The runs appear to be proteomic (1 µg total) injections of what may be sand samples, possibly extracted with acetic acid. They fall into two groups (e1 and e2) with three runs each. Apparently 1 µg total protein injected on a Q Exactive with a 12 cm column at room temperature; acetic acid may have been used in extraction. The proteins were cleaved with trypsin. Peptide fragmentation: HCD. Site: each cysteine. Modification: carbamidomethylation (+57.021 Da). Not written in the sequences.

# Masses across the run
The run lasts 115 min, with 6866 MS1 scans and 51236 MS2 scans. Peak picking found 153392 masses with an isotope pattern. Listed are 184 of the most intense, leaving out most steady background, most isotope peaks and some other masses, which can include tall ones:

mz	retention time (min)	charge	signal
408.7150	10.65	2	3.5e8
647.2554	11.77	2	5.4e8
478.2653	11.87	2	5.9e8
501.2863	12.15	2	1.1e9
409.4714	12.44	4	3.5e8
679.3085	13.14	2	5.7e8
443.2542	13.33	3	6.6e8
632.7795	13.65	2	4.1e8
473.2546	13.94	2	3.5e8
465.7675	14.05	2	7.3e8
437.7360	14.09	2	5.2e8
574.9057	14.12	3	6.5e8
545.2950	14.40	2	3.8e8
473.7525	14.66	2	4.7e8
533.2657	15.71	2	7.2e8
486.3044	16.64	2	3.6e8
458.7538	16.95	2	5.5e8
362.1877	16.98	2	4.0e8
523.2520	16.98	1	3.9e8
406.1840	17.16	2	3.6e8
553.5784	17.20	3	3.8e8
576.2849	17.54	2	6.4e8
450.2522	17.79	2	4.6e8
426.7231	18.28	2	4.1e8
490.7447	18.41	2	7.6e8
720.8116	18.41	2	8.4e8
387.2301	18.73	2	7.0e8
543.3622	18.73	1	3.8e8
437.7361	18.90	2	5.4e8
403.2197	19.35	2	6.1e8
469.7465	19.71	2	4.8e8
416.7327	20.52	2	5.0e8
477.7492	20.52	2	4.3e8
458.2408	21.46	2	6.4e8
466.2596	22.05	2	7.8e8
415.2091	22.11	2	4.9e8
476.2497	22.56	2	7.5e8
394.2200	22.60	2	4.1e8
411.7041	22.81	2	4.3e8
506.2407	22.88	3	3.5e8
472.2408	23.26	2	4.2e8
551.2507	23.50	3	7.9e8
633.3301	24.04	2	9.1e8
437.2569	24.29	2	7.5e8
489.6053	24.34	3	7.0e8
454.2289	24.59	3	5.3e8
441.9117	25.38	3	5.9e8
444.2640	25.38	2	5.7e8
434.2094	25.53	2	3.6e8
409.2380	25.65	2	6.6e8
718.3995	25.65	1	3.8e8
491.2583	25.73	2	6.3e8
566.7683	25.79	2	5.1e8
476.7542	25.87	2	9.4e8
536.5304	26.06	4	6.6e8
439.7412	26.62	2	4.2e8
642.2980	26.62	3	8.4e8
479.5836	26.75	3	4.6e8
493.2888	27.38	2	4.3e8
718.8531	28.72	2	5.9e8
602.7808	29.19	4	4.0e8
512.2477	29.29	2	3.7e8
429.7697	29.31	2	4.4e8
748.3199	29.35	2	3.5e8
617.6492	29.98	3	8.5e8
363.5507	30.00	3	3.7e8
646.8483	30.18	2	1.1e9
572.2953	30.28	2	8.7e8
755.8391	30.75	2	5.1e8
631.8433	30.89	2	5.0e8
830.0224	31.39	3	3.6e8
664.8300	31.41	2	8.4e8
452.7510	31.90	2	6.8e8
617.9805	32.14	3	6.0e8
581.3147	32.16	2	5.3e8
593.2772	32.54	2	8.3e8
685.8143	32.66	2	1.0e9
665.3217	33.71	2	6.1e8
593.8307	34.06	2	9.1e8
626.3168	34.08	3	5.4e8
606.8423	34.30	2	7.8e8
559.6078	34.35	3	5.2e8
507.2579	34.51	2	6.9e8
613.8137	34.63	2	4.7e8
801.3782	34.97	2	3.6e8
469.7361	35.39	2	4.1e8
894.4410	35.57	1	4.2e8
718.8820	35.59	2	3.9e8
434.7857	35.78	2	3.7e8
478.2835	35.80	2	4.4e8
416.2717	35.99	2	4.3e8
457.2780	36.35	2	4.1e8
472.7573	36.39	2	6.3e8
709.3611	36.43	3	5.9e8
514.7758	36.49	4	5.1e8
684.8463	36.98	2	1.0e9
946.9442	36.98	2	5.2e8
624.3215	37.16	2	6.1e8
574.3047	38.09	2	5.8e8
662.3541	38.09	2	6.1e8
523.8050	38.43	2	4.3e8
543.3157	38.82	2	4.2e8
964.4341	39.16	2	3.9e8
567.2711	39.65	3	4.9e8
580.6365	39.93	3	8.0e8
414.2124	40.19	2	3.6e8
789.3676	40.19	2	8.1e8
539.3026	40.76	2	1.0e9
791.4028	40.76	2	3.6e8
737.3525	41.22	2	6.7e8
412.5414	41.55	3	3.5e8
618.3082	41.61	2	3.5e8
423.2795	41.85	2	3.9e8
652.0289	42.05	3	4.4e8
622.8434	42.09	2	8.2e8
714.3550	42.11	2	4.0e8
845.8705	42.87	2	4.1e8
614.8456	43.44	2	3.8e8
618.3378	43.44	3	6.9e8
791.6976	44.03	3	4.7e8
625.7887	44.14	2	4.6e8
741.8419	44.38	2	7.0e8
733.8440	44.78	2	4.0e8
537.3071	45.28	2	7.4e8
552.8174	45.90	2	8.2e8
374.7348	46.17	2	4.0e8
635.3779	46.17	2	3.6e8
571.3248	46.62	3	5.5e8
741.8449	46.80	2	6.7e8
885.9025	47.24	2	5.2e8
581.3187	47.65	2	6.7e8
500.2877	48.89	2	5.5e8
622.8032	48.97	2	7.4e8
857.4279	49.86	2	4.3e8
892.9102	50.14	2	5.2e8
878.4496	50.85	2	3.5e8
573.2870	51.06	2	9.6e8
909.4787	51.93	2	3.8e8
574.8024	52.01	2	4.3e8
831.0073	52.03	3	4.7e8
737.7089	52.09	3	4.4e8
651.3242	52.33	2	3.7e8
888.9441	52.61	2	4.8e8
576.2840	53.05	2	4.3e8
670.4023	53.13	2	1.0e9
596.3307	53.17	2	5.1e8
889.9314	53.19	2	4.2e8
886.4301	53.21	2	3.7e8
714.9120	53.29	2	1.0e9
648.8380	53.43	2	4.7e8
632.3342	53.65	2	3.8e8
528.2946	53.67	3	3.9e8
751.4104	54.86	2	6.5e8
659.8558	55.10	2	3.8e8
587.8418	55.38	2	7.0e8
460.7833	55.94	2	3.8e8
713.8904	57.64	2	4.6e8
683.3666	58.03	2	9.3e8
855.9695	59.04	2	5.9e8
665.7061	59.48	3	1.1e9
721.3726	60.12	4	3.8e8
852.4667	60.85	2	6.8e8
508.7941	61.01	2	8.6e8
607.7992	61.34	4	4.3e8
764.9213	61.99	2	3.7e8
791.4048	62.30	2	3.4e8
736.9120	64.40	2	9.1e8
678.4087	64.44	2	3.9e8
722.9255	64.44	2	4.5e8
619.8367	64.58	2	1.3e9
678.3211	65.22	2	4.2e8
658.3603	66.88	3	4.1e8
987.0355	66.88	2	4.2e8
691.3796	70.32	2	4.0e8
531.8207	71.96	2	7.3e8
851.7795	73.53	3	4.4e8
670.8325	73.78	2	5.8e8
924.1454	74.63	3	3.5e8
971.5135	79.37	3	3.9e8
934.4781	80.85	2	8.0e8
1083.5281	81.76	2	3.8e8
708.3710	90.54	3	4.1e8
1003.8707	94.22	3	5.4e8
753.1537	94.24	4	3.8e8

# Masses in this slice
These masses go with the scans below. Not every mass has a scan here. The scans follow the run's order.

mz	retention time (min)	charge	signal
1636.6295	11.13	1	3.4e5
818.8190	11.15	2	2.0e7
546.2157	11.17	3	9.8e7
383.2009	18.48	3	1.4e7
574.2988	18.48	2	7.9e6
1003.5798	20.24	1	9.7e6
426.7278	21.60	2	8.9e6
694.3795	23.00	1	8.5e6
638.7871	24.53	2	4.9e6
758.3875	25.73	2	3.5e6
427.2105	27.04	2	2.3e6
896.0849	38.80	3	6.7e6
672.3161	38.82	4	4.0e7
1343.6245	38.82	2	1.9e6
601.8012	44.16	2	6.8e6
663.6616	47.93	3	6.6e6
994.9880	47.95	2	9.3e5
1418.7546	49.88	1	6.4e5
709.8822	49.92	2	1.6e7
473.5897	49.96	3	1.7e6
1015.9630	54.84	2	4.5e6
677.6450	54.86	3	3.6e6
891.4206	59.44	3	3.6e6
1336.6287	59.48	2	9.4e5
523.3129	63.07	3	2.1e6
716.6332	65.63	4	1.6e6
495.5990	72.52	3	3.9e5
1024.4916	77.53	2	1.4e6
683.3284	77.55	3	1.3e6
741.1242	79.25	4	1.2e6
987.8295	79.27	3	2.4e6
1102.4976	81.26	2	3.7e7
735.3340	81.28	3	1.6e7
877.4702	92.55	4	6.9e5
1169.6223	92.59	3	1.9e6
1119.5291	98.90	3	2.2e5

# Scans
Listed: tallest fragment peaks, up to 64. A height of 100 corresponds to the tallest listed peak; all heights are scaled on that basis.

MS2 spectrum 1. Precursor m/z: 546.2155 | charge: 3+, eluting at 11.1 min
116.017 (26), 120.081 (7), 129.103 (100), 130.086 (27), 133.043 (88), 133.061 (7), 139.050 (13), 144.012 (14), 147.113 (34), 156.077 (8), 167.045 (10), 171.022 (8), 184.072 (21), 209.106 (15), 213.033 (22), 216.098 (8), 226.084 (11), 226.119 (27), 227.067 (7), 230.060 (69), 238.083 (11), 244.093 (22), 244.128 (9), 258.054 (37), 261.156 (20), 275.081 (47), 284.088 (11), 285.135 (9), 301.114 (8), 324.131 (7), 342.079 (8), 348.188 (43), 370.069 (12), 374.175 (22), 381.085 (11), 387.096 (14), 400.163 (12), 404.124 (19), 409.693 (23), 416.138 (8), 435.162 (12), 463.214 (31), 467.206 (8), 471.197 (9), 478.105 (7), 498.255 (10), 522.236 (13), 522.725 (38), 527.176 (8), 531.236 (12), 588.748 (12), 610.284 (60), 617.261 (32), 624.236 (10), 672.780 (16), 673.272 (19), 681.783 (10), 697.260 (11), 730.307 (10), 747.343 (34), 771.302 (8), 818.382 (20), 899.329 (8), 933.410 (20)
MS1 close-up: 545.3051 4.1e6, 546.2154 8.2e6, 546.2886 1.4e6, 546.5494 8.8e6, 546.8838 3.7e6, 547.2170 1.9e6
Candidate peptides:
  CNEGDQDAHFDSNK (0.99)
Peak assignments: y(1) +K at 147.113; y(2) +N at 261.156; y(3) +S at 348.188; y(4) +D at 463.214; y(5) +F at 610.284; y(6) +H at 747.343; y(6)++ at 374.175; y(7) +A at 818.382; y(7)++ at 409.693; y(8) +D at 933.410; y(8)++ at 467.206; y(9)++ +Q at 531.236; y(10)++ +D at 588.748; y(11)++ +G at 617.261; y(12)++ +E at 681.783; b(2) +CN at 275.081; b(3) +E at 404.124; y(1)-H2O at 129.103; y(1)-NH3 at 130.086; y(2)-NH3 at 244.128; y(9)-H2O++ at 522.236; y(9)-NH3++ at 522.725; y(12)-H2O++ at 672.780; y(12)-NH3++ at 673.272; b(2)-NH3 at 258.054; b(3)-NH3 at 387.096; a(1) at 133.043; int(NE-CO) at 216.098; int(NE-H2O) at 226.084; int(NE) at 244.093; int(HF) at 285.135; int(NEG) at 301.114; int(DAH) at 324.131; int(HFD) at 400.163; int(DAHF) at 471.197; immonium F at 120.081

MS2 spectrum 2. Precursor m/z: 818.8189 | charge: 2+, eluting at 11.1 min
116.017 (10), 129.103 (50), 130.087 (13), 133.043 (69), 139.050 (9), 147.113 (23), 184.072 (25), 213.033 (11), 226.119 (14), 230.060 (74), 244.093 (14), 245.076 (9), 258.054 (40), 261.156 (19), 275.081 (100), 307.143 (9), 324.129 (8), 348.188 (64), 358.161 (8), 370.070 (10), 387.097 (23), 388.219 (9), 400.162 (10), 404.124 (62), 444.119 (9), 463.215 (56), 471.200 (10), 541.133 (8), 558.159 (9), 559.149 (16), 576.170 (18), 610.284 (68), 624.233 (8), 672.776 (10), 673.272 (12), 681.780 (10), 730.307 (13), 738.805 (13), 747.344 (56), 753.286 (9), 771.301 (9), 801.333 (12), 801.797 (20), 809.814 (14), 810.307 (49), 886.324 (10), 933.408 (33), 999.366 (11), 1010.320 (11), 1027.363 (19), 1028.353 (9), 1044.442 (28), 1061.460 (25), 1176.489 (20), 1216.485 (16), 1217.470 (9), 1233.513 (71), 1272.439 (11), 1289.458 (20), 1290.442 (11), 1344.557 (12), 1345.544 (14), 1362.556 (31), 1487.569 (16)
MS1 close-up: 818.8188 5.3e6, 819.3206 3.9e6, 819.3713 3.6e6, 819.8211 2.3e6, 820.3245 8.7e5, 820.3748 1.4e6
Same neutral mass as scan 1, in a different charge state and at about the same time. Shared peaks include scan 1's y(1), y(2), y(3), y(4), y(5), y(6), y(8) and y(12)++.
Candidate peptides:
  CNEGDQDAHFDSNK (0.99)
Peak assignments: y(1) +K at 147.113; y(2) +N at 261.156; y(3) +S at 348.188; y(4) +D at 463.215; y(5) +F at 610.284; y(6) +H at 747.344; y(8) +DA at 933.408; y(9) +Q at 1061.460; y(10) +D at 1176.489; y(11) +G at 1233.513; y(12) +E at 1362.556; y(12)++ at 681.780; y(13)++ +N at 738.805; b(2) +CN at 275.081; b(3) +E at 404.124; b(5) +GD at 576.170; b(9) at 1027.363; b(11) +FD at 1289.458; y(1)-H2O at 129.103; y(1)-NH3 at 130.087; y(9)-NH3 at 1044.442; y(11)-NH3 at 1216.485; y(12)-H2O at 1344.557; y(12)-H2O++ at 672.776; y(12)-NH3++ at 673.272; b(2)-NH3 at 258.054; b(3)-NH3 at 387.097; b(4)-NH3 at 444.119; b(5)-H2O at 558.159; b(5)-NH3 at 559.149; b(9)-NH3 at 1010.320; a(1) at 133.043; a(9) at 999.366; prec-H2O++ at 809.814; prec-NH3++ at 810.307; int(NE) at 244.093; int(DAH) at 324.129; int(HFD) at 400.162; int(DAHF) at 471.200

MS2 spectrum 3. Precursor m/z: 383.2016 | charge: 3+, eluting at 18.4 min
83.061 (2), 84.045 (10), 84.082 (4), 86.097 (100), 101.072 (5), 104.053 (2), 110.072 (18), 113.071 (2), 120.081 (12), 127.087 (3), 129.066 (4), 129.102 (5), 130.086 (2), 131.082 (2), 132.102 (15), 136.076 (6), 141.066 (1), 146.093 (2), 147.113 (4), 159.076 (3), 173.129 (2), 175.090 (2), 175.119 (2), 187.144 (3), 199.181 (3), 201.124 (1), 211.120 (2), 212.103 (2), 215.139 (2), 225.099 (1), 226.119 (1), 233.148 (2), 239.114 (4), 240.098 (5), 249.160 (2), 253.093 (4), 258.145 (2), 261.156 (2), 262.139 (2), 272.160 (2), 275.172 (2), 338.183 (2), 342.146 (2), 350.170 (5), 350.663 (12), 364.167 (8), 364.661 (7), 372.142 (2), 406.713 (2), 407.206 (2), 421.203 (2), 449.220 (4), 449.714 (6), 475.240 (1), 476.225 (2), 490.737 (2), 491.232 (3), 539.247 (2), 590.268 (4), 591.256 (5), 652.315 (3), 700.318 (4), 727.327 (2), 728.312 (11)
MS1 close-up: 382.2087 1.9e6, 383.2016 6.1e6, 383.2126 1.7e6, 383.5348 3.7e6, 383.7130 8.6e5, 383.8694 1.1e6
Candidate peptides:
  QQVHDHLGTL (0.60)
Peak assignments: y(1) +L at 132.102; y(2) +T at 233.148; y(2)-H2O at 215.139; y(3)-H2O at 272.160; b(2)-H2O at 239.114; b(2)-NH3 at 240.098; b(3)-H2O at 338.183; b(4)-H2O at 475.240; b(4)-NH3 at 476.225; b(5)-H2O at 590.268; b(5)-NH3 at 591.256; b(6)-H2O at 727.327; b(6)-NH3 at 728.312; b(6)-H2O++ at 364.167; b(6)-NH3++ at 364.661; b(7)-NH3++ at 421.203; b(8)-H2O++ at 449.220; b(8)-NH3++ at 449.714; a(1) at 101.072; int(GT-CO) at 131.082; int(GT-H2O) at 141.066; int(GT) at 159.076; int(HD-CO) at 225.099; int(HD) at 253.093; immonium Q-NH3 at 84.045; immonium L/I at 86.097; immonium H at 110.072

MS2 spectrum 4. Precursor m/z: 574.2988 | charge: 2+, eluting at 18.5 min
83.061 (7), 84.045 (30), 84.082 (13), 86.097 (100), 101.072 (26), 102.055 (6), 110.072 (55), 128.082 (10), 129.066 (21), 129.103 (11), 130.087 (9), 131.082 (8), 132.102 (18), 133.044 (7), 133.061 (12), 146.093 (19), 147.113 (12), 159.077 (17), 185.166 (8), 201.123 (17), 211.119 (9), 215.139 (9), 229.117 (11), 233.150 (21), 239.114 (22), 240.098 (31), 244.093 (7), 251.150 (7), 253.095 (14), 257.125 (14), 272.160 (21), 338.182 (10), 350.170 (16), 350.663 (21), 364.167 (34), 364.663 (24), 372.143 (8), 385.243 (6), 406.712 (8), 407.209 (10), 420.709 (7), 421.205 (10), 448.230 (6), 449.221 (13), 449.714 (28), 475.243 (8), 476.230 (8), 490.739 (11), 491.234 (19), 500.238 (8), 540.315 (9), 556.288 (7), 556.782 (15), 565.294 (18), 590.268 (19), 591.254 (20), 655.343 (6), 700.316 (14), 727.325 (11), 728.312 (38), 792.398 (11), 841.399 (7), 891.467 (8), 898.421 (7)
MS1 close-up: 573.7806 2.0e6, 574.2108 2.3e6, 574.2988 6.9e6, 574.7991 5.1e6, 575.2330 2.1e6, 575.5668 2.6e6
Candidate peptides:
  QQVHDHLGTL (0.99)
Peak assignments: y(1) +L at 132.102; y(2) +T at 233.150; y(5) +HLG at 540.315; y(6) +D at 655.343; y(7) +H at 792.398; y(8) +V at 891.467; b(2) +QQ at 257.125; y(2)-H2O at 215.139; y(3)-H2O at 272.160; y(4)-H2O at 385.243; b(2)-H2O at 239.114; b(2)-NH3 at 240.098; b(3)-H2O at 338.182; b(4)-H2O at 475.243; b(4)-NH3 at 476.230; b(5)-H2O at 590.268; b(5)-NH3 at 591.254; b(6)-H2O at 727.325; b(6)-NH3 at 728.312; b(6)-H2O++ at 364.167; b(6)-NH3++ at 364.663; b(7)-NH3 at 841.399; b(7)-H2O++ at 420.709; b(7)-NH3++ at 421.205; b(8)-NH3 at 898.421; b(8)-H2O++ at 449.221; b(8)-NH3++ at 449.714; b(9)-NH3++ at 500.238; a(1) at 101.072; prec-H2O++ at 565.294; int(GT-CO) at 131.082; int(GT) at 159.077; int(HL) at 251.150; int(HD) at 253.095; immonium Q-NH3 at 84.045; immonium L/I at 86.097; immonium H at 110.072

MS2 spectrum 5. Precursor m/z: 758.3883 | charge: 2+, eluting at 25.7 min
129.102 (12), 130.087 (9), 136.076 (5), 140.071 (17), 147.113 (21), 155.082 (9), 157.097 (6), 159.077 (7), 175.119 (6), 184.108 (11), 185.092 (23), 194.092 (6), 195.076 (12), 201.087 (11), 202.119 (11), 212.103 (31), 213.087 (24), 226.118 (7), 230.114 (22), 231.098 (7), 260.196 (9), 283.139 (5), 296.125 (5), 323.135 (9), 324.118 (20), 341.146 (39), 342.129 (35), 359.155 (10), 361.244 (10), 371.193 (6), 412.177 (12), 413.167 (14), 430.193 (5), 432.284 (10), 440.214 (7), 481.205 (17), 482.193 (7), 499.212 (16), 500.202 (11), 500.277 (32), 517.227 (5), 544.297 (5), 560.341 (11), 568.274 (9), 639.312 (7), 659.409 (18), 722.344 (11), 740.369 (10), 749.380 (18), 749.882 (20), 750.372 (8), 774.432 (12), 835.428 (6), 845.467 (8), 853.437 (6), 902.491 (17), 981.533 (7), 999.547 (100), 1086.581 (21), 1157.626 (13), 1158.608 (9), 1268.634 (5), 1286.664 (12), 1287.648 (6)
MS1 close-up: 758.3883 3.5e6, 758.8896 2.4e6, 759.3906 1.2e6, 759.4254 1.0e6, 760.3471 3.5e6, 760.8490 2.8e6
Candidate peptides:
  QTEASPGADVQATIK (0.99)
Peak assignments: y(1) +K at 147.113; y(2) +I at 260.196; y(3) +T at 361.244; y(4) +A at 432.284; y(5) +Q at 560.341; y(6) +V at 659.409; y(7) +D at 774.432; y(8) +A at 845.467; y(9) +G at 902.491; y(10) +P at 999.547; y(10)++ at 500.277; y(11) +S at 1086.581; y(12) +A at 1157.626; y(13) +E at 1286.664; b(2) +QT at 230.114; b(3) +E at 359.155; b(4) +A at 430.193; b(5) +S at 517.227; y(1)-H2O at 129.102; y(1)-NH3 at 130.087; y(10)-H2O at 981.533; y(13)-H2O at 1268.634; b(2)-H2O at 212.103; b(2)-NH3 at 213.087; b(3)-H2O at 341.146; b(3)-NH3 at 342.129; b(4)-H2O at 412.177; b(4)-NH3 at 413.167; b(5)-H2O at 499.212; b(5)-NH3 at 500.202; a(2) at 202.119; prec-H2O++ at 749.380; prec-NH3++ at 749.882; int(PG) at 155.082; int(SP-CO) at 157.097; int(AS) at 159.077; int(SP) at 185.092; int(EA) at 201.087; int(PGA) at 226.118; int(TE) at 231.098; int(PGADV) at 440.214; int(PGADVQ) at 568.274

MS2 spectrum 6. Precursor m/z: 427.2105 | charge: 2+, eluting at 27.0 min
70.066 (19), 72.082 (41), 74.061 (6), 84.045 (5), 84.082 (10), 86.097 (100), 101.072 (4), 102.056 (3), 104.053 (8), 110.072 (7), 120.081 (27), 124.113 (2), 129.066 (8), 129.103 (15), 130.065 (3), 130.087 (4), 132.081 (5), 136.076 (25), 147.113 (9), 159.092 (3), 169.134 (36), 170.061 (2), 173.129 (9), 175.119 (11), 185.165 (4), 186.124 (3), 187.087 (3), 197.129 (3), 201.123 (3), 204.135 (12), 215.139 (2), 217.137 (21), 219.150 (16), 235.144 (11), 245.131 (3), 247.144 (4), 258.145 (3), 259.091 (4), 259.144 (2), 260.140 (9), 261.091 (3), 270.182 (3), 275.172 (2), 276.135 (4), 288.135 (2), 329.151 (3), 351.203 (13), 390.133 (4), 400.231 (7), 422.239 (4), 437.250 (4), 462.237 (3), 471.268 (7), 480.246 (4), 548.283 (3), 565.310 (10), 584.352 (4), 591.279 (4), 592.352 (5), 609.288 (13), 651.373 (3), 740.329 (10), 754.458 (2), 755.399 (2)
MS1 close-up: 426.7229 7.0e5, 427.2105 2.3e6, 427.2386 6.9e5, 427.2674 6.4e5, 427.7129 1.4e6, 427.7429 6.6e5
Candidate peptides:
  LMEEFGK (0.99)
Peak assignments: y(1) +K at 147.113; y(2) +G at 204.135; y(3) +F at 351.203; y(4) +E at 480.246; y(5) +E at 609.288; y(6) +M at 740.329; b(2) +LM at 245.131; y(1)-H2O at 129.103; y(1)-NH3 at 130.087; y(2)-H2O at 186.124; y(4)-H2O at 462.237; y(5)-H2O at 591.279; a(2) at 217.137; int(MEE) at 390.133; immonium E-H2O at 84.045; immonium K-NH3 at 84.082; immonium L/I at 86.097; immonium E at 102.056; immonium M at 104.053; immonium F at 120.081

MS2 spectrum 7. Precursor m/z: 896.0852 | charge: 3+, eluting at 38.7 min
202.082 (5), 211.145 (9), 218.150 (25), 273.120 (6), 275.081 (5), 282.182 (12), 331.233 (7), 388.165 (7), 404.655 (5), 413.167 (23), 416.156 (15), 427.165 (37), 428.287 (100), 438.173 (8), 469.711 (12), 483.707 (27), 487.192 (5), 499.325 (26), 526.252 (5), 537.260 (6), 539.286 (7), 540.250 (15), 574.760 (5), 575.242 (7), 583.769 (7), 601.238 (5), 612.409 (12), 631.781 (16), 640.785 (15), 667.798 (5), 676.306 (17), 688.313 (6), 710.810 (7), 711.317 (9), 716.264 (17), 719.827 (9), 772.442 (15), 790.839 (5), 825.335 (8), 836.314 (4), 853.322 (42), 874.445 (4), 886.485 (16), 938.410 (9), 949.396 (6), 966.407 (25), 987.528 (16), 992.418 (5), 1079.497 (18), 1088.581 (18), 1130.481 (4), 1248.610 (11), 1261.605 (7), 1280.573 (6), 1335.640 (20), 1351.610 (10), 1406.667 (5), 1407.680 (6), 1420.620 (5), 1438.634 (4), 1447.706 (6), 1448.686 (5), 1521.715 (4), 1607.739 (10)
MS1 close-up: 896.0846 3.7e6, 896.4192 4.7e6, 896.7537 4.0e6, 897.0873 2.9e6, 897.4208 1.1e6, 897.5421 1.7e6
Candidate peptides:
  YDHANDHIISNASCTTNCLAPLAK (0.99)
Peak assignments: y(2) +AK at 218.150; y(3) +L at 331.233; y(4) +P at 428.287; y(5) +A at 499.325; y(6) +L at 612.409; y(7) +C at 772.442; y(8) +N at 886.485; y(9) +T at 987.528; y(10) +T at 1088.581; y(11) +C at 1248.610; y(12) +S at 1335.640; y(13) +A at 1406.667; y(15) +SN at 1607.739; b(3) +YDH at 416.156; b(4) +A at 487.192; b(5) +N at 601.238; b(6) +D at 716.264; b(7) +H at 853.322; b(7)++ at 427.165; b(8) +I at 966.407; b(8)++ at 483.707; b(9) +I at 1079.497; b(9)++ at 540.250; b(10)++ +S at 583.769; b(11) +N at 1280.573; b(11)++ at 640.785; b(12) +A at 1351.610; b(12)++ at 676.306; b(13) +S at 1438.634; b(13)++ at 719.827; b(10)-H2O++ at 574.760; b(11)-H2O++ at 631.781; b(12)-NH3++ at 667.798; b(13)-H2O at 1420.620; b(13)-H2O++ at 710.810; b(13)-NH3++ at 711.317; b(14)-H2O++ at 790.839; a(3) at 388.165; a(8) at 938.410; int(SN) at 202.082; int(PL) at 211.145; int(SNA) at 273.120; int(NC) at 275.081; int(LAP) at 282.182; int(DHAN) at 438.173; y(13) 13C at 1407.680

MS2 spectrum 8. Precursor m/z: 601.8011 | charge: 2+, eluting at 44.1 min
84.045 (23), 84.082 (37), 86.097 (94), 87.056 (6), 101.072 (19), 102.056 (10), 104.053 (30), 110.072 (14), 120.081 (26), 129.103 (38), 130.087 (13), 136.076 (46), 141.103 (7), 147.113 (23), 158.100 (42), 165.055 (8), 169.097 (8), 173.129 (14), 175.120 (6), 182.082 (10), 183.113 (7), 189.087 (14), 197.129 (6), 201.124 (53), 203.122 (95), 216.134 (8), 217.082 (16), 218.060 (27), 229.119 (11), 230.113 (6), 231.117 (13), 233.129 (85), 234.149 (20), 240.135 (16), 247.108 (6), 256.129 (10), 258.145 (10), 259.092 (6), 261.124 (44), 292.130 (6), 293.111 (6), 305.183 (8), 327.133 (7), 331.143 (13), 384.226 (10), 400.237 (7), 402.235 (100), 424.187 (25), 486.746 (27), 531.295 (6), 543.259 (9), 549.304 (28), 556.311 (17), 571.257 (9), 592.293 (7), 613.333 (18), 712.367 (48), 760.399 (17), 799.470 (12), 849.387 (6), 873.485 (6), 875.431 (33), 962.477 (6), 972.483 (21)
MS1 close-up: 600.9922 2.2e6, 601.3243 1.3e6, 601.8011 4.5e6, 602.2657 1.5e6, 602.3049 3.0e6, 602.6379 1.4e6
Candidate peptides:
  MVPYYFPASK (0.99)
Peak assignments: y(1) +K at 147.113; y(3) +AS at 305.183; y(4) +P at 402.235; y(5) +F at 549.304; y(6) +Y at 712.367; y(7) +Y at 875.431; y(8) +P at 972.483; y(8)++ at 486.746; b(2) +MV at 231.117; y(1)-H2O at 129.103; y(1)-NH3 at 130.087; y(2)-H2O at 216.134; y(4)-H2O at 384.226; y(5)-H2O at 531.295; a(2) at 203.122; int(PA-CO) at 141.103; int(PA) at 169.097; int(VP) at 197.129; int(PY-CO) at 233.129; int(PAS) at 256.129; int(PY) at 261.124; int(YY) at 327.133; int(PYY) at 424.187; int(PYYF) at 571.257; immonium K-NH3 at 84.082; immonium M at 104.053; immonium F at 120.081; immonium Y at 136.076
Probably mixed in: GCLLFGPPGTGK, 2+, precursor 602.31. Ions: b(2) at 218.060; b(3) at 331.143; y(6) at 556.311; y(7) at 613.333; y(8) at 760.399; y(9) at 873.485

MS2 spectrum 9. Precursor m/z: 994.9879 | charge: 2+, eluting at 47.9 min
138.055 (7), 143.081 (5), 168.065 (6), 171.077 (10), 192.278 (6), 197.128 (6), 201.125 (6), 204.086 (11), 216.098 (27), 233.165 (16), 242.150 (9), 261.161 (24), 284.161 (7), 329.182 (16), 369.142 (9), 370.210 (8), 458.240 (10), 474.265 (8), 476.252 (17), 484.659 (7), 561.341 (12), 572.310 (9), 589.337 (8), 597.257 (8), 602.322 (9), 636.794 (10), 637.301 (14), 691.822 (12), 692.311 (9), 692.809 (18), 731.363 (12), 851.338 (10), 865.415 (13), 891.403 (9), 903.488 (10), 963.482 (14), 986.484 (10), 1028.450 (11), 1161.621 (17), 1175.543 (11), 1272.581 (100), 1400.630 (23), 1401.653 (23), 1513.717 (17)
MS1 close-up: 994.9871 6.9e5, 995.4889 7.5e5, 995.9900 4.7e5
Candidate peptides:
  FLSQIQPFHCEQELGR (0.99)
Peak assignments: y(4) at 474.265; y(5) +Q at 602.322; y(6) +E at 731.363; y(7) +C at 891.403; y(8) +H at 1028.450; y(9) +F at 1175.543; y(10) +P at 1272.581; y(10)++ at 636.794; y(11) +Q at 1400.630; y(12) +I at 1513.717; b(2) +FL at 261.161; b(4) +SQ at 476.252; b(5) +I at 589.337; y(11)-H2O++ at 691.822; y(11)-NH3++ at 692.311; b(4)-H2O at 458.240; b(5)-NH3 at 572.310; a(2) at 233.165; a(5) at 561.341; prec-NH3++ at 986.484; int(LS) at 201.125; int(SQ) at 216.098; int(QI) at 242.150; int(LSQ) at 329.182; int(QIQ) at 370.210; y(10)++ 13C at 637.301

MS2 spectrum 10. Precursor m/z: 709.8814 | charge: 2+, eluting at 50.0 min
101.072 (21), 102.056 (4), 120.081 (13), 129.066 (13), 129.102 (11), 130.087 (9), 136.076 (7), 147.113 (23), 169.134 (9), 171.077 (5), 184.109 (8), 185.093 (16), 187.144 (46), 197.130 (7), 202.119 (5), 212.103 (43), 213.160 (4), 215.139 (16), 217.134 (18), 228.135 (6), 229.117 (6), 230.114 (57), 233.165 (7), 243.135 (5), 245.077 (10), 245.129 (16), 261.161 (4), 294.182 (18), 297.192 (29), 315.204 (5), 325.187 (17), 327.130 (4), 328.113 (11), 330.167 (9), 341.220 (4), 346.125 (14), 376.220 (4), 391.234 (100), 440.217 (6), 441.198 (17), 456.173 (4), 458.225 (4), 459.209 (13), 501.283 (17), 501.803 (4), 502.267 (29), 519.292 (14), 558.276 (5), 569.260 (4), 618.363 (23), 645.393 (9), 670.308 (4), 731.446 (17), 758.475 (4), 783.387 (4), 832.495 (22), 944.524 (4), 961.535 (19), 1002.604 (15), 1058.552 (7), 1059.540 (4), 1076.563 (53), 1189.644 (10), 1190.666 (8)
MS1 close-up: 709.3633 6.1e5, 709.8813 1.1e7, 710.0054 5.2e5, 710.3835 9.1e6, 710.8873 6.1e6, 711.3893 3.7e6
Candidate peptides:
  GATIDETIVQPFK (0.99)
Peak assignments: y(1) +K at 147.113; y(2) +F at 294.182; y(3) +P at 391.234; y(4) +Q at 519.292; y(5) +V at 618.363; y(6) +I at 731.446; y(7) +T at 832.495; y(8) +E at 961.535; y(9) +D at 1076.563; y(10) +I at 1189.644; b(2) +GA at 129.066; b(3) +T at 230.114; b(5) +ID at 458.225; y(1)-H2O at 129.102; y(1)-NH3 at 130.087; y(4)-H2O at 501.283; y(4)-NH3 at 502.267; y(9)-H2O at 1058.552; y(9)-NH3 at 1059.540; b(3)-H2O at 212.103; b(4)-H2O at 325.187; b(5)-H2O at 440.217; b(6)-H2O at 569.260; b(7)-H2O at 670.308; b(8)-H2O at 783.387; a(2) at 101.072; a(3) at 202.119; int(TI-CO) at 187.144; int(TI-H2O) at 197.130; int(IV) at 213.160; int(TI) at 215.139; int(PF-CO) at 217.134; int(VQ) at 228.135; int(ID) at 229.117; int(DE) at 245.077; int(PF) at 245.129; int(DET-H2O) at 328.113; int(TID) at 330.167; int(IVQ) at 341.220; int(DET) at 346.125; int(TIDE) at 459.209; immonium E at 102.056; immonium F at 120.081

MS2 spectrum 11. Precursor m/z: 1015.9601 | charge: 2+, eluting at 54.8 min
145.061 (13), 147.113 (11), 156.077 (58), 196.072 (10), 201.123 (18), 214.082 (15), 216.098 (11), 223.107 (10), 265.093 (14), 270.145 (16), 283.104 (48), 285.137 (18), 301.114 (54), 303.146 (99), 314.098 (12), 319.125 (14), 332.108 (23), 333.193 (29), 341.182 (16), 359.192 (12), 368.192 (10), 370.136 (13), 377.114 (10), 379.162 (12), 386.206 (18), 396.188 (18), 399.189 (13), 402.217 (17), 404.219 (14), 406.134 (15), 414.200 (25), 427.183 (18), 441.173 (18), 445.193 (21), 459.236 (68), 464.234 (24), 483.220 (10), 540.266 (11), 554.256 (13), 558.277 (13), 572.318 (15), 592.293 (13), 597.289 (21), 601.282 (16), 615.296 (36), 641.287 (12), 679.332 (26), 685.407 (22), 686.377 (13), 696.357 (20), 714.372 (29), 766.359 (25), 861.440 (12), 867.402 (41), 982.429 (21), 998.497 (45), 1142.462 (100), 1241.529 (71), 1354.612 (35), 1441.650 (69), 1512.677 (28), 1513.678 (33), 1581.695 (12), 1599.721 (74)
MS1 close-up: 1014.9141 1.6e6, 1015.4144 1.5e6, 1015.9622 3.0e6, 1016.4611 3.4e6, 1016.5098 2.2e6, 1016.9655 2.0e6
Candidate peptides:
  GSSSISASLVCDTSSQMWK (0.99)
Peak assignments: y(1) +K at 147.113; y(2) +W at 333.193; y(3) +M at 464.234; y(4) +Q at 592.293; y(5) +S at 679.332; y(6) +S at 766.359; y(7) +T at 867.402; y(8) +D at 982.429; y(9) +C at 1142.462; y(10) +V at 1241.529; y(11) +L at 1354.612; y(12) +S at 1441.650; y(13) +A at 1512.677; y(14) +S at 1599.721; b(2) +GS at 145.061; b(4) +SS at 319.125; y(14)-H2O at 1581.695; b(3)-H2O at 214.082; b(4)-H2O at 301.114; b(5)-H2O at 414.200; int(SI) at 201.123; int(SQ) at 216.098; int(SISA) at 359.192; int(CDT) at 377.114; y(13) 13C at 1513.678

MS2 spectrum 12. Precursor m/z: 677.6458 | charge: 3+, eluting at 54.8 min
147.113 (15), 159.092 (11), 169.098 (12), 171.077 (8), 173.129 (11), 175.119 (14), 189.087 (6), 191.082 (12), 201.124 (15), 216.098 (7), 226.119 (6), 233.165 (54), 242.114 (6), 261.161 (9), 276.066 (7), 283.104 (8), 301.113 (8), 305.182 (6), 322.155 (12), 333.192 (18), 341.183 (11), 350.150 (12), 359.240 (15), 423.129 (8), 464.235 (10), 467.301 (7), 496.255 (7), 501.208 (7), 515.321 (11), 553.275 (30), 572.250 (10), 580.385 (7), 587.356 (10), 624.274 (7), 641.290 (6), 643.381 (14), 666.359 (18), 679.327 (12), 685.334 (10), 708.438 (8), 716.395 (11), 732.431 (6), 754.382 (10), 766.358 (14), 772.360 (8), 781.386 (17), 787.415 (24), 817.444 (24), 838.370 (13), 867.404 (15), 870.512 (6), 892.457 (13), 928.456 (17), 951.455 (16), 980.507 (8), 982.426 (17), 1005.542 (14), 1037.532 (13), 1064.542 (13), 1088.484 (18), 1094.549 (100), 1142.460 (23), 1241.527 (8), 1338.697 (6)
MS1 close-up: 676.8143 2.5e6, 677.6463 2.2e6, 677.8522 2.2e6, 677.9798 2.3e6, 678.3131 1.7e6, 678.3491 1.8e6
Same neutral mass as scan 11, in a different charge state and at about the same time. Recurring here: that scan's y(2), y(3), y(5), y(6), y(7), y(8), y(9) and y(10).
Candidate peptides:
  GSSSISASLVCDTSSQMWK (0.99)
Peak assignments: y(1) +K at 147.113; y(2) +W at 333.192; y(3) +M at 464.235; y(5) +SQ at 679.327; y(6) +S at 766.358; y(7) +T at 867.404; y(8) +D at 982.426; y(9) +C at 1142.460; y(10) +V at 1241.527; b(4)-H2O at 301.113; immonium W at 159.092
Probably mixed in: AYHEALSVSDITNSCFEPANQMVK, 4+, precursor 678.57. Ions: b(4) at 501.208; b(5) at 572.250; b(6) at 685.334; b(7) at 772.360; y(7) at 787.415

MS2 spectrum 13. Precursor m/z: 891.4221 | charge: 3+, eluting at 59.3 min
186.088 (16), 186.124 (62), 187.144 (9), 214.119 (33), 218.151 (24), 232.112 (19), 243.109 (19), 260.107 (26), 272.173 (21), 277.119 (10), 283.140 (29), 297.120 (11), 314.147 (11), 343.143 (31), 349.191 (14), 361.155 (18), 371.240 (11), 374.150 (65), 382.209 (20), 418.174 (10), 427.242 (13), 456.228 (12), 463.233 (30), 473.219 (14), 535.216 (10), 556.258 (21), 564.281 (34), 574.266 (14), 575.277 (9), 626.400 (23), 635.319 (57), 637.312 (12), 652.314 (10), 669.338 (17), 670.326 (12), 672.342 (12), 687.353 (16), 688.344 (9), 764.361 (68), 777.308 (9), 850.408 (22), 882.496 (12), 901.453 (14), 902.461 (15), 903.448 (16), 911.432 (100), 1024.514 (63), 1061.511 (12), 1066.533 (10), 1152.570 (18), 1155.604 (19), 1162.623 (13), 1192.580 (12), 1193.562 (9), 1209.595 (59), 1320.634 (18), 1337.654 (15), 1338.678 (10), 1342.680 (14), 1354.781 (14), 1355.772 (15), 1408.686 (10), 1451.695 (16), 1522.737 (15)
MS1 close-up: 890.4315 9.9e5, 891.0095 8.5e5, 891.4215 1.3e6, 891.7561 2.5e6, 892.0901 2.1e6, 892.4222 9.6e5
Candidate peptides:
  NVCVTLYGDGAANQGQLFEATNMAK (0.99)
Peak assignments: y(2) +AK at 218.151; y(3) +M at 349.191; y(4) +N at 463.233; y(5) +T at 564.281; y(6) +A at 635.319; y(7) +E at 764.361; y(8) +F at 911.432; y(9) +L at 1024.514; y(10) +Q at 1152.570; y(11) +G at 1209.595; y(12) +Q at 1337.654; y(12)++ at 669.338; y(13) +N at 1451.695; y(14) +A at 1522.737; b(2) +NV at 214.119; b(3) +C at 374.150; b(4) +V at 473.219; b(5) +T at 574.266; b(6) +L at 687.353; b(7) +Y at 850.408; y(11)-NH3 at 1192.580; y(12)-NH3 at 1320.634; b(5)-H2O at 556.258; b(6)-NH3 at 670.326; a(2) at 186.124; int(AN) at 186.088; int(VC-CO) at 232.112; int(NQ) at 243.109; int(VC) at 260.107; int(FE) at 277.119; int(ANQ) at 314.147; int(CVT-H2O) at 343.143; int(CVT) at 361.155; int(ATNM) at 418.174

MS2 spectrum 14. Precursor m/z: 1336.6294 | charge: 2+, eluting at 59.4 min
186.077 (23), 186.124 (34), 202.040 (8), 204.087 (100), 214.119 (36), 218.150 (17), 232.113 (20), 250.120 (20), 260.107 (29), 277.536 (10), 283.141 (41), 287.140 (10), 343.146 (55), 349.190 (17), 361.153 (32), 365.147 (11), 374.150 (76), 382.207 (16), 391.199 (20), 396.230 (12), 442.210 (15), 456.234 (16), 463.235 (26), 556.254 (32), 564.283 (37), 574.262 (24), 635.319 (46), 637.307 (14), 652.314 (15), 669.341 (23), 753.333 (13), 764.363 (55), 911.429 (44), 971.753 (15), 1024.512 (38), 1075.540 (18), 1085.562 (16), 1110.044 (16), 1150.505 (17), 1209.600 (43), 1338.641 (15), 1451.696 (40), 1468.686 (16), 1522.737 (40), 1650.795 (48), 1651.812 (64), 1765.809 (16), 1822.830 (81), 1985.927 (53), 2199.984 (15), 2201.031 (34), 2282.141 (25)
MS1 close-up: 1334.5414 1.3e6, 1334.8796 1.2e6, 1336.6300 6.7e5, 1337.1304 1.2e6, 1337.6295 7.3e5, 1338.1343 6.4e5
Same neutral mass as scan 13, in a different charge state and at about the same time. The peaks in common include that scan's y(6), y(7), y(8), y(9), y(11), y(12)++, y(13) and y(14).
Candidate peptides:
  NVCVTLYGDGAANQGQLFEATNMAK (0.99)
Peak assignments: y(2) +AK at 218.150; y(3) +M at 349.190; y(4) +N at 463.235; y(5) +T at 564.283; y(6) +A at 635.319; y(7) +E at 764.363; y(8) +F at 911.429; y(9) +L at 1024.512; y(11) +GQ at 1209.600; y(12)++ +Q at 669.341; y(13) +N at 1451.696; y(14) +A at 1522.737; y(16) +GA at 1650.795; y(17) +D at 1765.809; y(18) +G at 1822.830; y(19) +Y at 1985.927; b(2) +NV at 214.119; b(3) +C at 374.150; b(5) +VT at 574.262; b(11) at 1150.505; b(5)-H2O at 556.254; a(2) at 186.124; int(VC-CO) at 232.113; int(VC) at 260.107; int(CVT-H2O) at 343.146; int(CVT) at 361.153; y(16) 13C at 1651.812

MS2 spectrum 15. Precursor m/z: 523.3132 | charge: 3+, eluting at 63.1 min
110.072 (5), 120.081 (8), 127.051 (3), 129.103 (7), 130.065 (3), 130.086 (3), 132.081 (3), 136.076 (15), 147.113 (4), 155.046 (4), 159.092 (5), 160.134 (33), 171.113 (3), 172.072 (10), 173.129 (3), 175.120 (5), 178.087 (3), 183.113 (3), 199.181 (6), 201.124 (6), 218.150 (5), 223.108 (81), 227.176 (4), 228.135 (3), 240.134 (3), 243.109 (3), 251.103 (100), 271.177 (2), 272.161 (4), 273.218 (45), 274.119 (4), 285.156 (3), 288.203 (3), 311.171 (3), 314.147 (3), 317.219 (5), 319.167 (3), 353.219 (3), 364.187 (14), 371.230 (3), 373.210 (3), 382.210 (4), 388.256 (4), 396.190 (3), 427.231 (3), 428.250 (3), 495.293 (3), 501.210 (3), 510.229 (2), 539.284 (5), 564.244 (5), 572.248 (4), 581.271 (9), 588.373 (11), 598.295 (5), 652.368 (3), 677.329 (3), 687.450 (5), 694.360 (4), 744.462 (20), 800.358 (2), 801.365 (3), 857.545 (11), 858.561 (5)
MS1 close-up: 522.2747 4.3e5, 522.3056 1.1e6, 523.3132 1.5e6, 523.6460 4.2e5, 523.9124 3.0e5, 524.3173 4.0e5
Candidate peptides:
  GNLGANAILGVSLAVAK (0.99)
Peak assignments: y(1) +K at 147.113; y(2) +A at 218.150; y(3) +V at 317.219; y(4) +A at 388.256; y(6) +SL at 588.373; y(8) +GV at 744.462; y(9) +L at 857.545; b(2) +GN at 172.072; b(3) +L at 285.156; b(7) at 598.295; y(1)-H2O at 129.103; y(1)-NH3 at 130.086; y(2)-NH3 at 201.124; y(4)-NH3 at 371.230; b(2)-NH3 at 155.046; b(5)-NH3 at 396.190; b(6)-NH3 at 510.229; b(7)-NH3 at 581.271; b(8)-NH3 at 694.360; int(GAN) at 243.109; int(SLA) at 272.161; int(GANA) at 314.147

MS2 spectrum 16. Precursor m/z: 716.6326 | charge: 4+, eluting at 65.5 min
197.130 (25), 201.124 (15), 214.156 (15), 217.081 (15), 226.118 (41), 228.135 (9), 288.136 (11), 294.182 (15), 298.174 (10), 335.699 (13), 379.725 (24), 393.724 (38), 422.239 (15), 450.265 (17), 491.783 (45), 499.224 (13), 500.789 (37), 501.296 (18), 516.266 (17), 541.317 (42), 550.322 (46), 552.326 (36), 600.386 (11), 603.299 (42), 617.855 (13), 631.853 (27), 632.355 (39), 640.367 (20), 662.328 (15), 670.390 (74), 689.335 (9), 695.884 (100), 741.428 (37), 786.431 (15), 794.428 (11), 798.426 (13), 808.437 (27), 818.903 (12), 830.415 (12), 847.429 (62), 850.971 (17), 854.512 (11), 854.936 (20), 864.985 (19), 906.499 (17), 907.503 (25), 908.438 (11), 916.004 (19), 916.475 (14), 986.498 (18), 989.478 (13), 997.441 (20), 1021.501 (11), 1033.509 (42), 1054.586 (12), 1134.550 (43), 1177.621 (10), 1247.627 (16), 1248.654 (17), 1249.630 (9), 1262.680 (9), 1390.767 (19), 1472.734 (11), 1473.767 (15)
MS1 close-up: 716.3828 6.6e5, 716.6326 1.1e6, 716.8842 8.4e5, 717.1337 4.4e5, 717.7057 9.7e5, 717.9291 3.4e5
Candidate peptides:
  NRPIAPHLTVYQPQLTWMLSGFHR with an M+1 precursor (0.99)
Peak assignments: y(4) at 516.266; y(5) +S at 603.299; y(7) +ML at 847.429; y(8) +W at 1033.509; y(9) +T at 1134.550; y(10) +L at 1247.627; y(12) +PQ at 1472.734; b(5) at 552.326; b(7) +PH at 786.431; b(7)++ at 393.724; b(8)++ +L at 450.265; b(9)++ +T at 500.789; b(10)++ +V at 550.322; b(11) +Y at 1262.680; b(11)++ at 631.853; b(12) +Q at 1390.767; b(12)++ at 695.884; b(14)++ +PQ at 808.437; b(15)++ +L at 864.985; b(6)-NH3 at 632.355; b(9)-H2O++ at 491.783; b(10)-H2O++ at 541.317; b(16)-H2O++ at 906.499; int(TV) at 201.124; int(QP) at 226.118; int(TW) at 288.136

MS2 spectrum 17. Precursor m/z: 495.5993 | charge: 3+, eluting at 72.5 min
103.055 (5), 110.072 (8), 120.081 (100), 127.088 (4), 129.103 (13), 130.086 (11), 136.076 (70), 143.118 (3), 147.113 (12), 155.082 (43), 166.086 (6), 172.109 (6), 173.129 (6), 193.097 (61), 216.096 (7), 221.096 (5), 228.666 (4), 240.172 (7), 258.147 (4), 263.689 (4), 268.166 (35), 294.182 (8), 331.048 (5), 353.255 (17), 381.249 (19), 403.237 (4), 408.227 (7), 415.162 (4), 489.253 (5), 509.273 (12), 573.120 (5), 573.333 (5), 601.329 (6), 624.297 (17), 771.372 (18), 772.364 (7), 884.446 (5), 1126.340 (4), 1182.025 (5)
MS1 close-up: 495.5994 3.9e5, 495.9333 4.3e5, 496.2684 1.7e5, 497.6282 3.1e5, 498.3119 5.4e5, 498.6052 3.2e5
Candidate peptides:
  GYPGLIIFDTNFK (0.99)
Peak assignments: y(1) +K at 147.113; y(2) +F at 294.182; y(3) +N at 408.227; y(4) +T at 509.273; y(5) +D at 624.297; y(6) +F at 771.372; y(7) +I at 884.446; b(2) +GY at 221.096; b(6) at 601.329; y(1)-H2O at 129.103; y(1)-NH3 at 130.086; a(2) at 193.097; int(PG-CO) at 127.088; int(PG) at 155.082; int(PGL) at 268.166; int(PGLI) at 381.249; immonium F at 120.081; immonium Y at 136.076

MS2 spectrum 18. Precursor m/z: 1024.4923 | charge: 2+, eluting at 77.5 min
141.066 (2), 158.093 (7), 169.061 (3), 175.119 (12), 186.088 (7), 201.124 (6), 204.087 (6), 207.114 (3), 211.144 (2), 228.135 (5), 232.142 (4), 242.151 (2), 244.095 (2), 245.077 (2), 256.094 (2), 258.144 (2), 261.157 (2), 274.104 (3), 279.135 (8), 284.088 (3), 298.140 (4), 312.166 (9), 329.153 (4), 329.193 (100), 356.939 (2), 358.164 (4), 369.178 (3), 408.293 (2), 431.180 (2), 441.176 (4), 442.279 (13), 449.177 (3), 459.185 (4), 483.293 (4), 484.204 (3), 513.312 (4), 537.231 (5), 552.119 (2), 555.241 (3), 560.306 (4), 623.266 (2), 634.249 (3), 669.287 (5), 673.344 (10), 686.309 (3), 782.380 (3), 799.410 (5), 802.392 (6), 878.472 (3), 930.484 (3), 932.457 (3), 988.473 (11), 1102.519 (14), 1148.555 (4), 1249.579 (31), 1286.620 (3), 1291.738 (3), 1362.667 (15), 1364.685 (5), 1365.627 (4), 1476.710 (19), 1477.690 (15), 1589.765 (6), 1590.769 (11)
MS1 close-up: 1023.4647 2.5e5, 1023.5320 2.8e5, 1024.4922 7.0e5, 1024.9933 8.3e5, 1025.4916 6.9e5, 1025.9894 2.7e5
Candidate peptides:
  NADGTLNLFNWECAIPGR (0.99)
Peak assignments: y(1) +R at 175.119; y(2) +G at 232.142; y(3) +P at 329.193; y(4) +I at 442.279; y(5) +A at 513.312; y(6) +C at 673.344; y(7) +E at 802.392; y(8) +W at 988.473; y(9) +N at 1102.519; y(10) +F at 1249.579; y(11) +L at 1362.667; y(12) +N at 1476.710; b(2) +NA at 186.088; b(5) +DGT at 459.185; b(7) +LN at 686.309; b(8) +L at 799.410; y(3)-NH3 at 312.166; b(2)-NH3 at 169.061; b(3)-NH3 at 284.088; b(5)-H2O at 441.176; b(6)-NH3 at 555.241; b(7)-NH3 at 669.287; b(8)-NH3 at 782.380; a(2) at 158.093; int(IP) at 211.144; int(LN) at 228.135; int(ADG) at 244.095; int(DGT-H2O) at 256.094; int(DGT) at 274.104

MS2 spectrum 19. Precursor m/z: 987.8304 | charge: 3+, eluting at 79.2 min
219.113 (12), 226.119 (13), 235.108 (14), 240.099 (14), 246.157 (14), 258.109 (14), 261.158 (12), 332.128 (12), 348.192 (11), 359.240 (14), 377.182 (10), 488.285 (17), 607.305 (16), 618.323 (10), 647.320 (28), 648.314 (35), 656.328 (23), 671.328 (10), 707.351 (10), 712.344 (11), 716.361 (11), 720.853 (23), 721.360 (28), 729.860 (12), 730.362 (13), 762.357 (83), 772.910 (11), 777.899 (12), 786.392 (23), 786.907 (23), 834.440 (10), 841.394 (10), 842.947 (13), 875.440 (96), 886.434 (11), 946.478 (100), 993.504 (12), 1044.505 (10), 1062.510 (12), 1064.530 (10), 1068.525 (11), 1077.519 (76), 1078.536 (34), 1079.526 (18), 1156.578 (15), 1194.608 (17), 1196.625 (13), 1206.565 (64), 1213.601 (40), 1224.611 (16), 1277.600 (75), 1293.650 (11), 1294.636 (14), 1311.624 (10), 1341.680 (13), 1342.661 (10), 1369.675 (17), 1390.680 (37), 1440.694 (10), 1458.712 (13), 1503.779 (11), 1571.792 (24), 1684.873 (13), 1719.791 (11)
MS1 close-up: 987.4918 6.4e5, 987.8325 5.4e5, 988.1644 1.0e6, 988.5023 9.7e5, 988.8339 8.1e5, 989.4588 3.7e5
Candidate peptides:
  AFGTQIANHQGVSFLLAEMAINCELAR (0.99)
Peak assignments: y(2) +AR at 246.157; y(3) +L at 359.240; y(4) +E at 488.285; y(5) +C at 648.314; y(6) +N at 762.357; y(7) +I at 875.440; y(8) +A at 946.478; y(9) +M at 1077.519; y(10) +E at 1206.565; y(11) +A at 1277.600; y(12) +L at 1390.680; y(13) +L at 1503.779; b(2) +AF at 219.113; b(4) +GT at 377.182; b(6) +QI at 618.323; b(10) at 1068.525; b(12) +GV at 1224.611; b(13)++ +S at 656.328; b(14) +F at 1458.712; b(14)++ at 729.860; b(15) +L at 1571.792; b(16) +L at 1684.873; b(16)++ at 842.947; b(13)-H2O++ at 647.320; b(14)-H2O at 1440.694; b(14)-H2O++ at 720.853; b(16)-NH3++ at 834.440; a(12) at 1196.625; int(SF) at 235.108; int(FL) at 261.158; int(AEM) at 332.128; int(SFL) at 348.192; b(14)-H2O++ 13C at 721.360; b(14)++ 13C at 730.362

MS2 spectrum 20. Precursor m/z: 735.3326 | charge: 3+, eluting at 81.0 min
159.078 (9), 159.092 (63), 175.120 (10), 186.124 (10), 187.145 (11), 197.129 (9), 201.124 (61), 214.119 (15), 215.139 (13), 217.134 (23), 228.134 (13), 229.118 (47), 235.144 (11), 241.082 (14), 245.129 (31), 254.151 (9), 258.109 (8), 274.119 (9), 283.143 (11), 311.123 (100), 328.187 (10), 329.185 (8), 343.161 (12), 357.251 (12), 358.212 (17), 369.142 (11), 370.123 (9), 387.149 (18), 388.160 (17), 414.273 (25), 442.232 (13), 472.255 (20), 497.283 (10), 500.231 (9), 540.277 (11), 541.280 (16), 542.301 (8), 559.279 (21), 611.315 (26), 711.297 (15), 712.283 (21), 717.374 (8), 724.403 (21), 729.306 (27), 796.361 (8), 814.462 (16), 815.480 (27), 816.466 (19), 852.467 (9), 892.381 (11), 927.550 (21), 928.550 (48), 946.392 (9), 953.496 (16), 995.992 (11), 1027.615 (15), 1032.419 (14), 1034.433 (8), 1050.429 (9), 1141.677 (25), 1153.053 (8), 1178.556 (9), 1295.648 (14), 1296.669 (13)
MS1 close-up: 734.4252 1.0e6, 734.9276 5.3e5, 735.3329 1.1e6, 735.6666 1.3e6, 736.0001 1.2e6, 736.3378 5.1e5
Candidate peptides:
  QEEINDYASPFINSWVYE (0.90)
Peak assignments: y(2) +YE at 311.123; b(2) +QE at 258.109; b(3) +E at 387.149; b(4) +I at 500.231; b(6) +ND at 729.306; b(7) +Y at 892.381; b(9) +AS at 1050.429; b(2)-NH3 at 241.082; b(3)-H2O at 369.142; b(3)-NH3 at 370.123; b(6)-H2O at 711.297; b(6)-NH3 at 712.283; b(8)-NH3 at 946.392; b(9)-H2O at 1032.419; int(IND) at 343.161; int(PFI) at 358.212; int(NSW) at 388.160; int(PFIN) at 472.255; immonium W at 159.092
Probably mixed in: DIVNVLSDVVGPLK, 2+, precursor 734.42. Ions: b(2) at 229.118; b(3) at 328.187; y(3) at 357.251; y(4) at 414.273; b(4) at 442.232; y(8) at 814.462; y(9) at 927.550

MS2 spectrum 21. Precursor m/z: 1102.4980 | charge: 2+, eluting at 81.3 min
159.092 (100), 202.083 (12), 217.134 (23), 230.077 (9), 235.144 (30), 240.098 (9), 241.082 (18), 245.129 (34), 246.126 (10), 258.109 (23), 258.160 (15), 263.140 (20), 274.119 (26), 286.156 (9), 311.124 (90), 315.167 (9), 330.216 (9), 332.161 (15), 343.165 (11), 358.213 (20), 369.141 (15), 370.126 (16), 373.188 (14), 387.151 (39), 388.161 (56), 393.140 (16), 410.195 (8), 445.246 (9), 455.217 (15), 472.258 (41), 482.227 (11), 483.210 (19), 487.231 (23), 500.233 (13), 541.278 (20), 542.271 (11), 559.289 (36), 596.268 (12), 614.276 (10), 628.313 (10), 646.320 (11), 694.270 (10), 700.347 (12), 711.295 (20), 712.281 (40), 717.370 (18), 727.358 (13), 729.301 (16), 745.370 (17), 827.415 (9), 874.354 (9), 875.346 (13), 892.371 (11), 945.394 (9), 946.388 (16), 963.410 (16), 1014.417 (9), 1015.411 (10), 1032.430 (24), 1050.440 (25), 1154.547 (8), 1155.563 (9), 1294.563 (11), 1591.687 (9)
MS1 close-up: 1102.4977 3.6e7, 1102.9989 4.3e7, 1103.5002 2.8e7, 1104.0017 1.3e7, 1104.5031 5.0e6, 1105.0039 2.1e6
The same neutral mass as scan 20, in a different charge state and at about the same time. The peaks in common include scan 20's b(2), b(3), b(4), b(6), b(7), b(9) and y(2).
Candidate peptides:
  QEEINDYASPFINSWVYE (0.99)
Peak assignments: y(2) +YE at 311.124; y(3) +V at 410.195; y(4) +W at 596.268; y(9) at 1154.547; b(2) +QE at 258.109; b(3) +E at 387.151; b(4) +I at 500.233; b(5) +N at 614.276; b(6) +D at 729.301; b(7) +Y at 892.371; b(8) +A at 963.410; b(9) +S at 1050.440; b(11) +PF at 1294.563; b(2)-H2O at 240.098; b(2)-NH3 at 241.082; b(3)-H2O at 369.141; b(3)-NH3 at 370.126; b(4)-H2O at 482.227; b(4)-NH3 at 483.210; b(6)-H2O at 711.295; b(6)-NH3 at 712.281; b(7)-H2O at 874.354; b(7)-NH3 at 875.346; b(8)-H2O at 945.394; b(8)-NH3 at 946.388; b(9)-H2O at 1032.430; b(14)-NH3 at 1591.687; int(NS) at 202.083; int(PF-CO) at 217.134; int(ND) at 230.077; int(VY-CO) at 235.144; int(PF) at 245.129; int(SW-CO) at 246.126; int(WV-CO) at 258.160; int(VY) at 263.140; int(SW) at 274.119; int(WV) at 286.156; int(INS) at 315.167; int(SPF) at 332.161; int(PFI) at 358.213; int(SWV) at 373.188; int(NSW) at 388.161; int(NDY) at 393.140; int(SPFI) at 445.246; int(PFIN) at 472.258; int(NSWV) at 487.231; int(PFINS) at 559.289; int(PFINSW) at 745.370; immonium W at 159.092

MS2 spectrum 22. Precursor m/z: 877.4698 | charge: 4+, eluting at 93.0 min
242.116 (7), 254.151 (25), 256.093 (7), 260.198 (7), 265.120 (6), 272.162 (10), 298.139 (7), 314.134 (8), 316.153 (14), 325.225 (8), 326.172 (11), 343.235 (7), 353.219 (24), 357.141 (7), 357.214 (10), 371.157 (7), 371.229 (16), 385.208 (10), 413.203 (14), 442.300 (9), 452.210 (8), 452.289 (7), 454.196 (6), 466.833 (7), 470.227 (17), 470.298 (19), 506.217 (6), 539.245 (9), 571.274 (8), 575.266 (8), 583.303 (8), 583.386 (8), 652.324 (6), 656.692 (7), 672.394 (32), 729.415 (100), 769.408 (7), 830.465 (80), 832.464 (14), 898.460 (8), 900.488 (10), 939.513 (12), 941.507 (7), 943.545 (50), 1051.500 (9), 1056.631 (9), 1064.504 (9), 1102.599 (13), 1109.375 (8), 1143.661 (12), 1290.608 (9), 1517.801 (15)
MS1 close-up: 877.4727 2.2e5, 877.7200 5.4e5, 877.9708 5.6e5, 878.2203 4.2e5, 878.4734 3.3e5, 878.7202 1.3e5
Candidate peptides:
  LASVVIDGTTYTSGPIDSIVDTGTSLLTGPTDVIK (0.90)
Peak assignments: y(2) +IK at 260.198; y(6) at 672.394; y(7) +G at 729.415; y(8) +T at 830.465; y(9) +L at 943.545; y(10) +L at 1056.631; y(11) +S at 1143.661; y(15) at 1517.801; b(3) +LAS at 272.162; b(4) +V at 371.229; b(5) +V at 470.298; b(6) +I at 583.386; y(18)-NH3++ at 900.488; b(3)-H2O at 254.151; b(4)-H2O at 353.219; b(5)-H2O at 452.289; b(10)-H2O at 939.513; a(4) at 343.235; a(5) at 442.300; int(SGP) at 242.116; int(TY) at 265.120; int(IDS-H2O) at 298.139; int(PTD) at 314.134; int(IDS) at 316.153; int(PID) at 326.172; int(ASVV) at 357.214; int(GPTD) at 371.157; int(VIDG) at 385.208; int(PIDS) at 413.203

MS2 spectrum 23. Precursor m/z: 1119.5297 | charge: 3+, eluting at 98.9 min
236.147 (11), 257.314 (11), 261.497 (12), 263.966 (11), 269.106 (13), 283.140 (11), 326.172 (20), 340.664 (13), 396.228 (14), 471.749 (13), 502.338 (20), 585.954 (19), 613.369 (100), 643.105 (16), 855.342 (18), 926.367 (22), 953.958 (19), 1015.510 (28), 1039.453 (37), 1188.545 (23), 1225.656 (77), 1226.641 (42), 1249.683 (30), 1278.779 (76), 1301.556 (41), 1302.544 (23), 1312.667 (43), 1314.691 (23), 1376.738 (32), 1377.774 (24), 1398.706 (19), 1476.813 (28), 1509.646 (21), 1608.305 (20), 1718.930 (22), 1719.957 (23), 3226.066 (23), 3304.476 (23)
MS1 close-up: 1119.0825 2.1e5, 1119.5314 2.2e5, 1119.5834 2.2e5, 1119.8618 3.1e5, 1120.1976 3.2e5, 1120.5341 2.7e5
Candidate peptides:
  MHIDNEDALFDWLSDELSPITDADPNALAK (0.90)
Peak assignments: y(6) at 613.369; y(10) at 1015.510; y(12) +PI at 1225.656; y(13) +S at 1312.667; b(2) +MH at 269.106; b(7) at 855.342; b(8) +A at 926.367; b(9) +L at 1039.453; b(11) +FD at 1301.556; int(PNA) at 283.140; int(PNAL) at 396.228

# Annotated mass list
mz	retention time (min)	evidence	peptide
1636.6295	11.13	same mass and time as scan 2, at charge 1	CNEGDQDAHFDSNK
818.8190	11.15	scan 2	CNEGDQDAHFDSNK
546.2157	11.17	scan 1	CNEGDQDAHFDSNK
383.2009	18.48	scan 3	QQVHDHLGTL (uncertain)
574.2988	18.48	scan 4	QQVHDHLGTL
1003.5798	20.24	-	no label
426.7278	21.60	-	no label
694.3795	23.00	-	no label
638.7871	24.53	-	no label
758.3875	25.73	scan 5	QTEASPGADVQATIK
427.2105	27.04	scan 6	LMEEFGK
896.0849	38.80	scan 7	YDHANDHIISNASCTTNCLAPLAK
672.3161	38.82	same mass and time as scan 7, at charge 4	YDHANDHIISNASCTTNCLAPLAK
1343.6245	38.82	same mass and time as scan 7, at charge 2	YDHANDHIISNASCTTNCLAPLAK
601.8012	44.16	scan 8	MVPYYFPASK
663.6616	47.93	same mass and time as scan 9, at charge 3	FLSQIQPFHCEQELGR
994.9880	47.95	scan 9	FLSQIQPFHCEQELGR
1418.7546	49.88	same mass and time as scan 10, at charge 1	GATIDETIVQPFK
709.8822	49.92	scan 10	GATIDETIVQPFK
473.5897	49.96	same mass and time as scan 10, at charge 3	GATIDETIVQPFK
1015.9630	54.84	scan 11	GSSSISASLVCDTSSQMWK
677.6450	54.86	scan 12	GSSSISASLVCDTSSQMWK
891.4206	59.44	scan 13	NVCVTLYGDGAANQGQLFEATNMAK
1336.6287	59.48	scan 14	NVCVTLYGDGAANQGQLFEATNMAK
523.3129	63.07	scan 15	GNLGANAILGVSLAVAK
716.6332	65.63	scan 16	NRPIAPHLTVYQPQLTWMLSGFHR with an M+1 precursor
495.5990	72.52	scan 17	GYPGLIIFDTNFK
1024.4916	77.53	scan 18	NADGTLNLFNWECAIPGR
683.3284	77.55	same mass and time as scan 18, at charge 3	NADGTLNLFNWECAIPGR
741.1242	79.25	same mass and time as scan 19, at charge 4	AFGTQIANHQGVSFLLAEMAINCELAR
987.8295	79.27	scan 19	AFGTQIANHQGVSFLLAEMAINCELAR
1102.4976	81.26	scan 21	QEEINDYASPFINSWVYE
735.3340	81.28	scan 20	QEEINDYASPFINSWVYE
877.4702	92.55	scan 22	LASVVIDGTTYTSGPIDSIVDTGTSLLTGPTDVIK
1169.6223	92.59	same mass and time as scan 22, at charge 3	LASVVIDGTTYTSGPIDSIVDTGTSLLTGPTDVIK
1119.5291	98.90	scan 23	MHIDNEDALFDWLSDELSPITDADPNALAK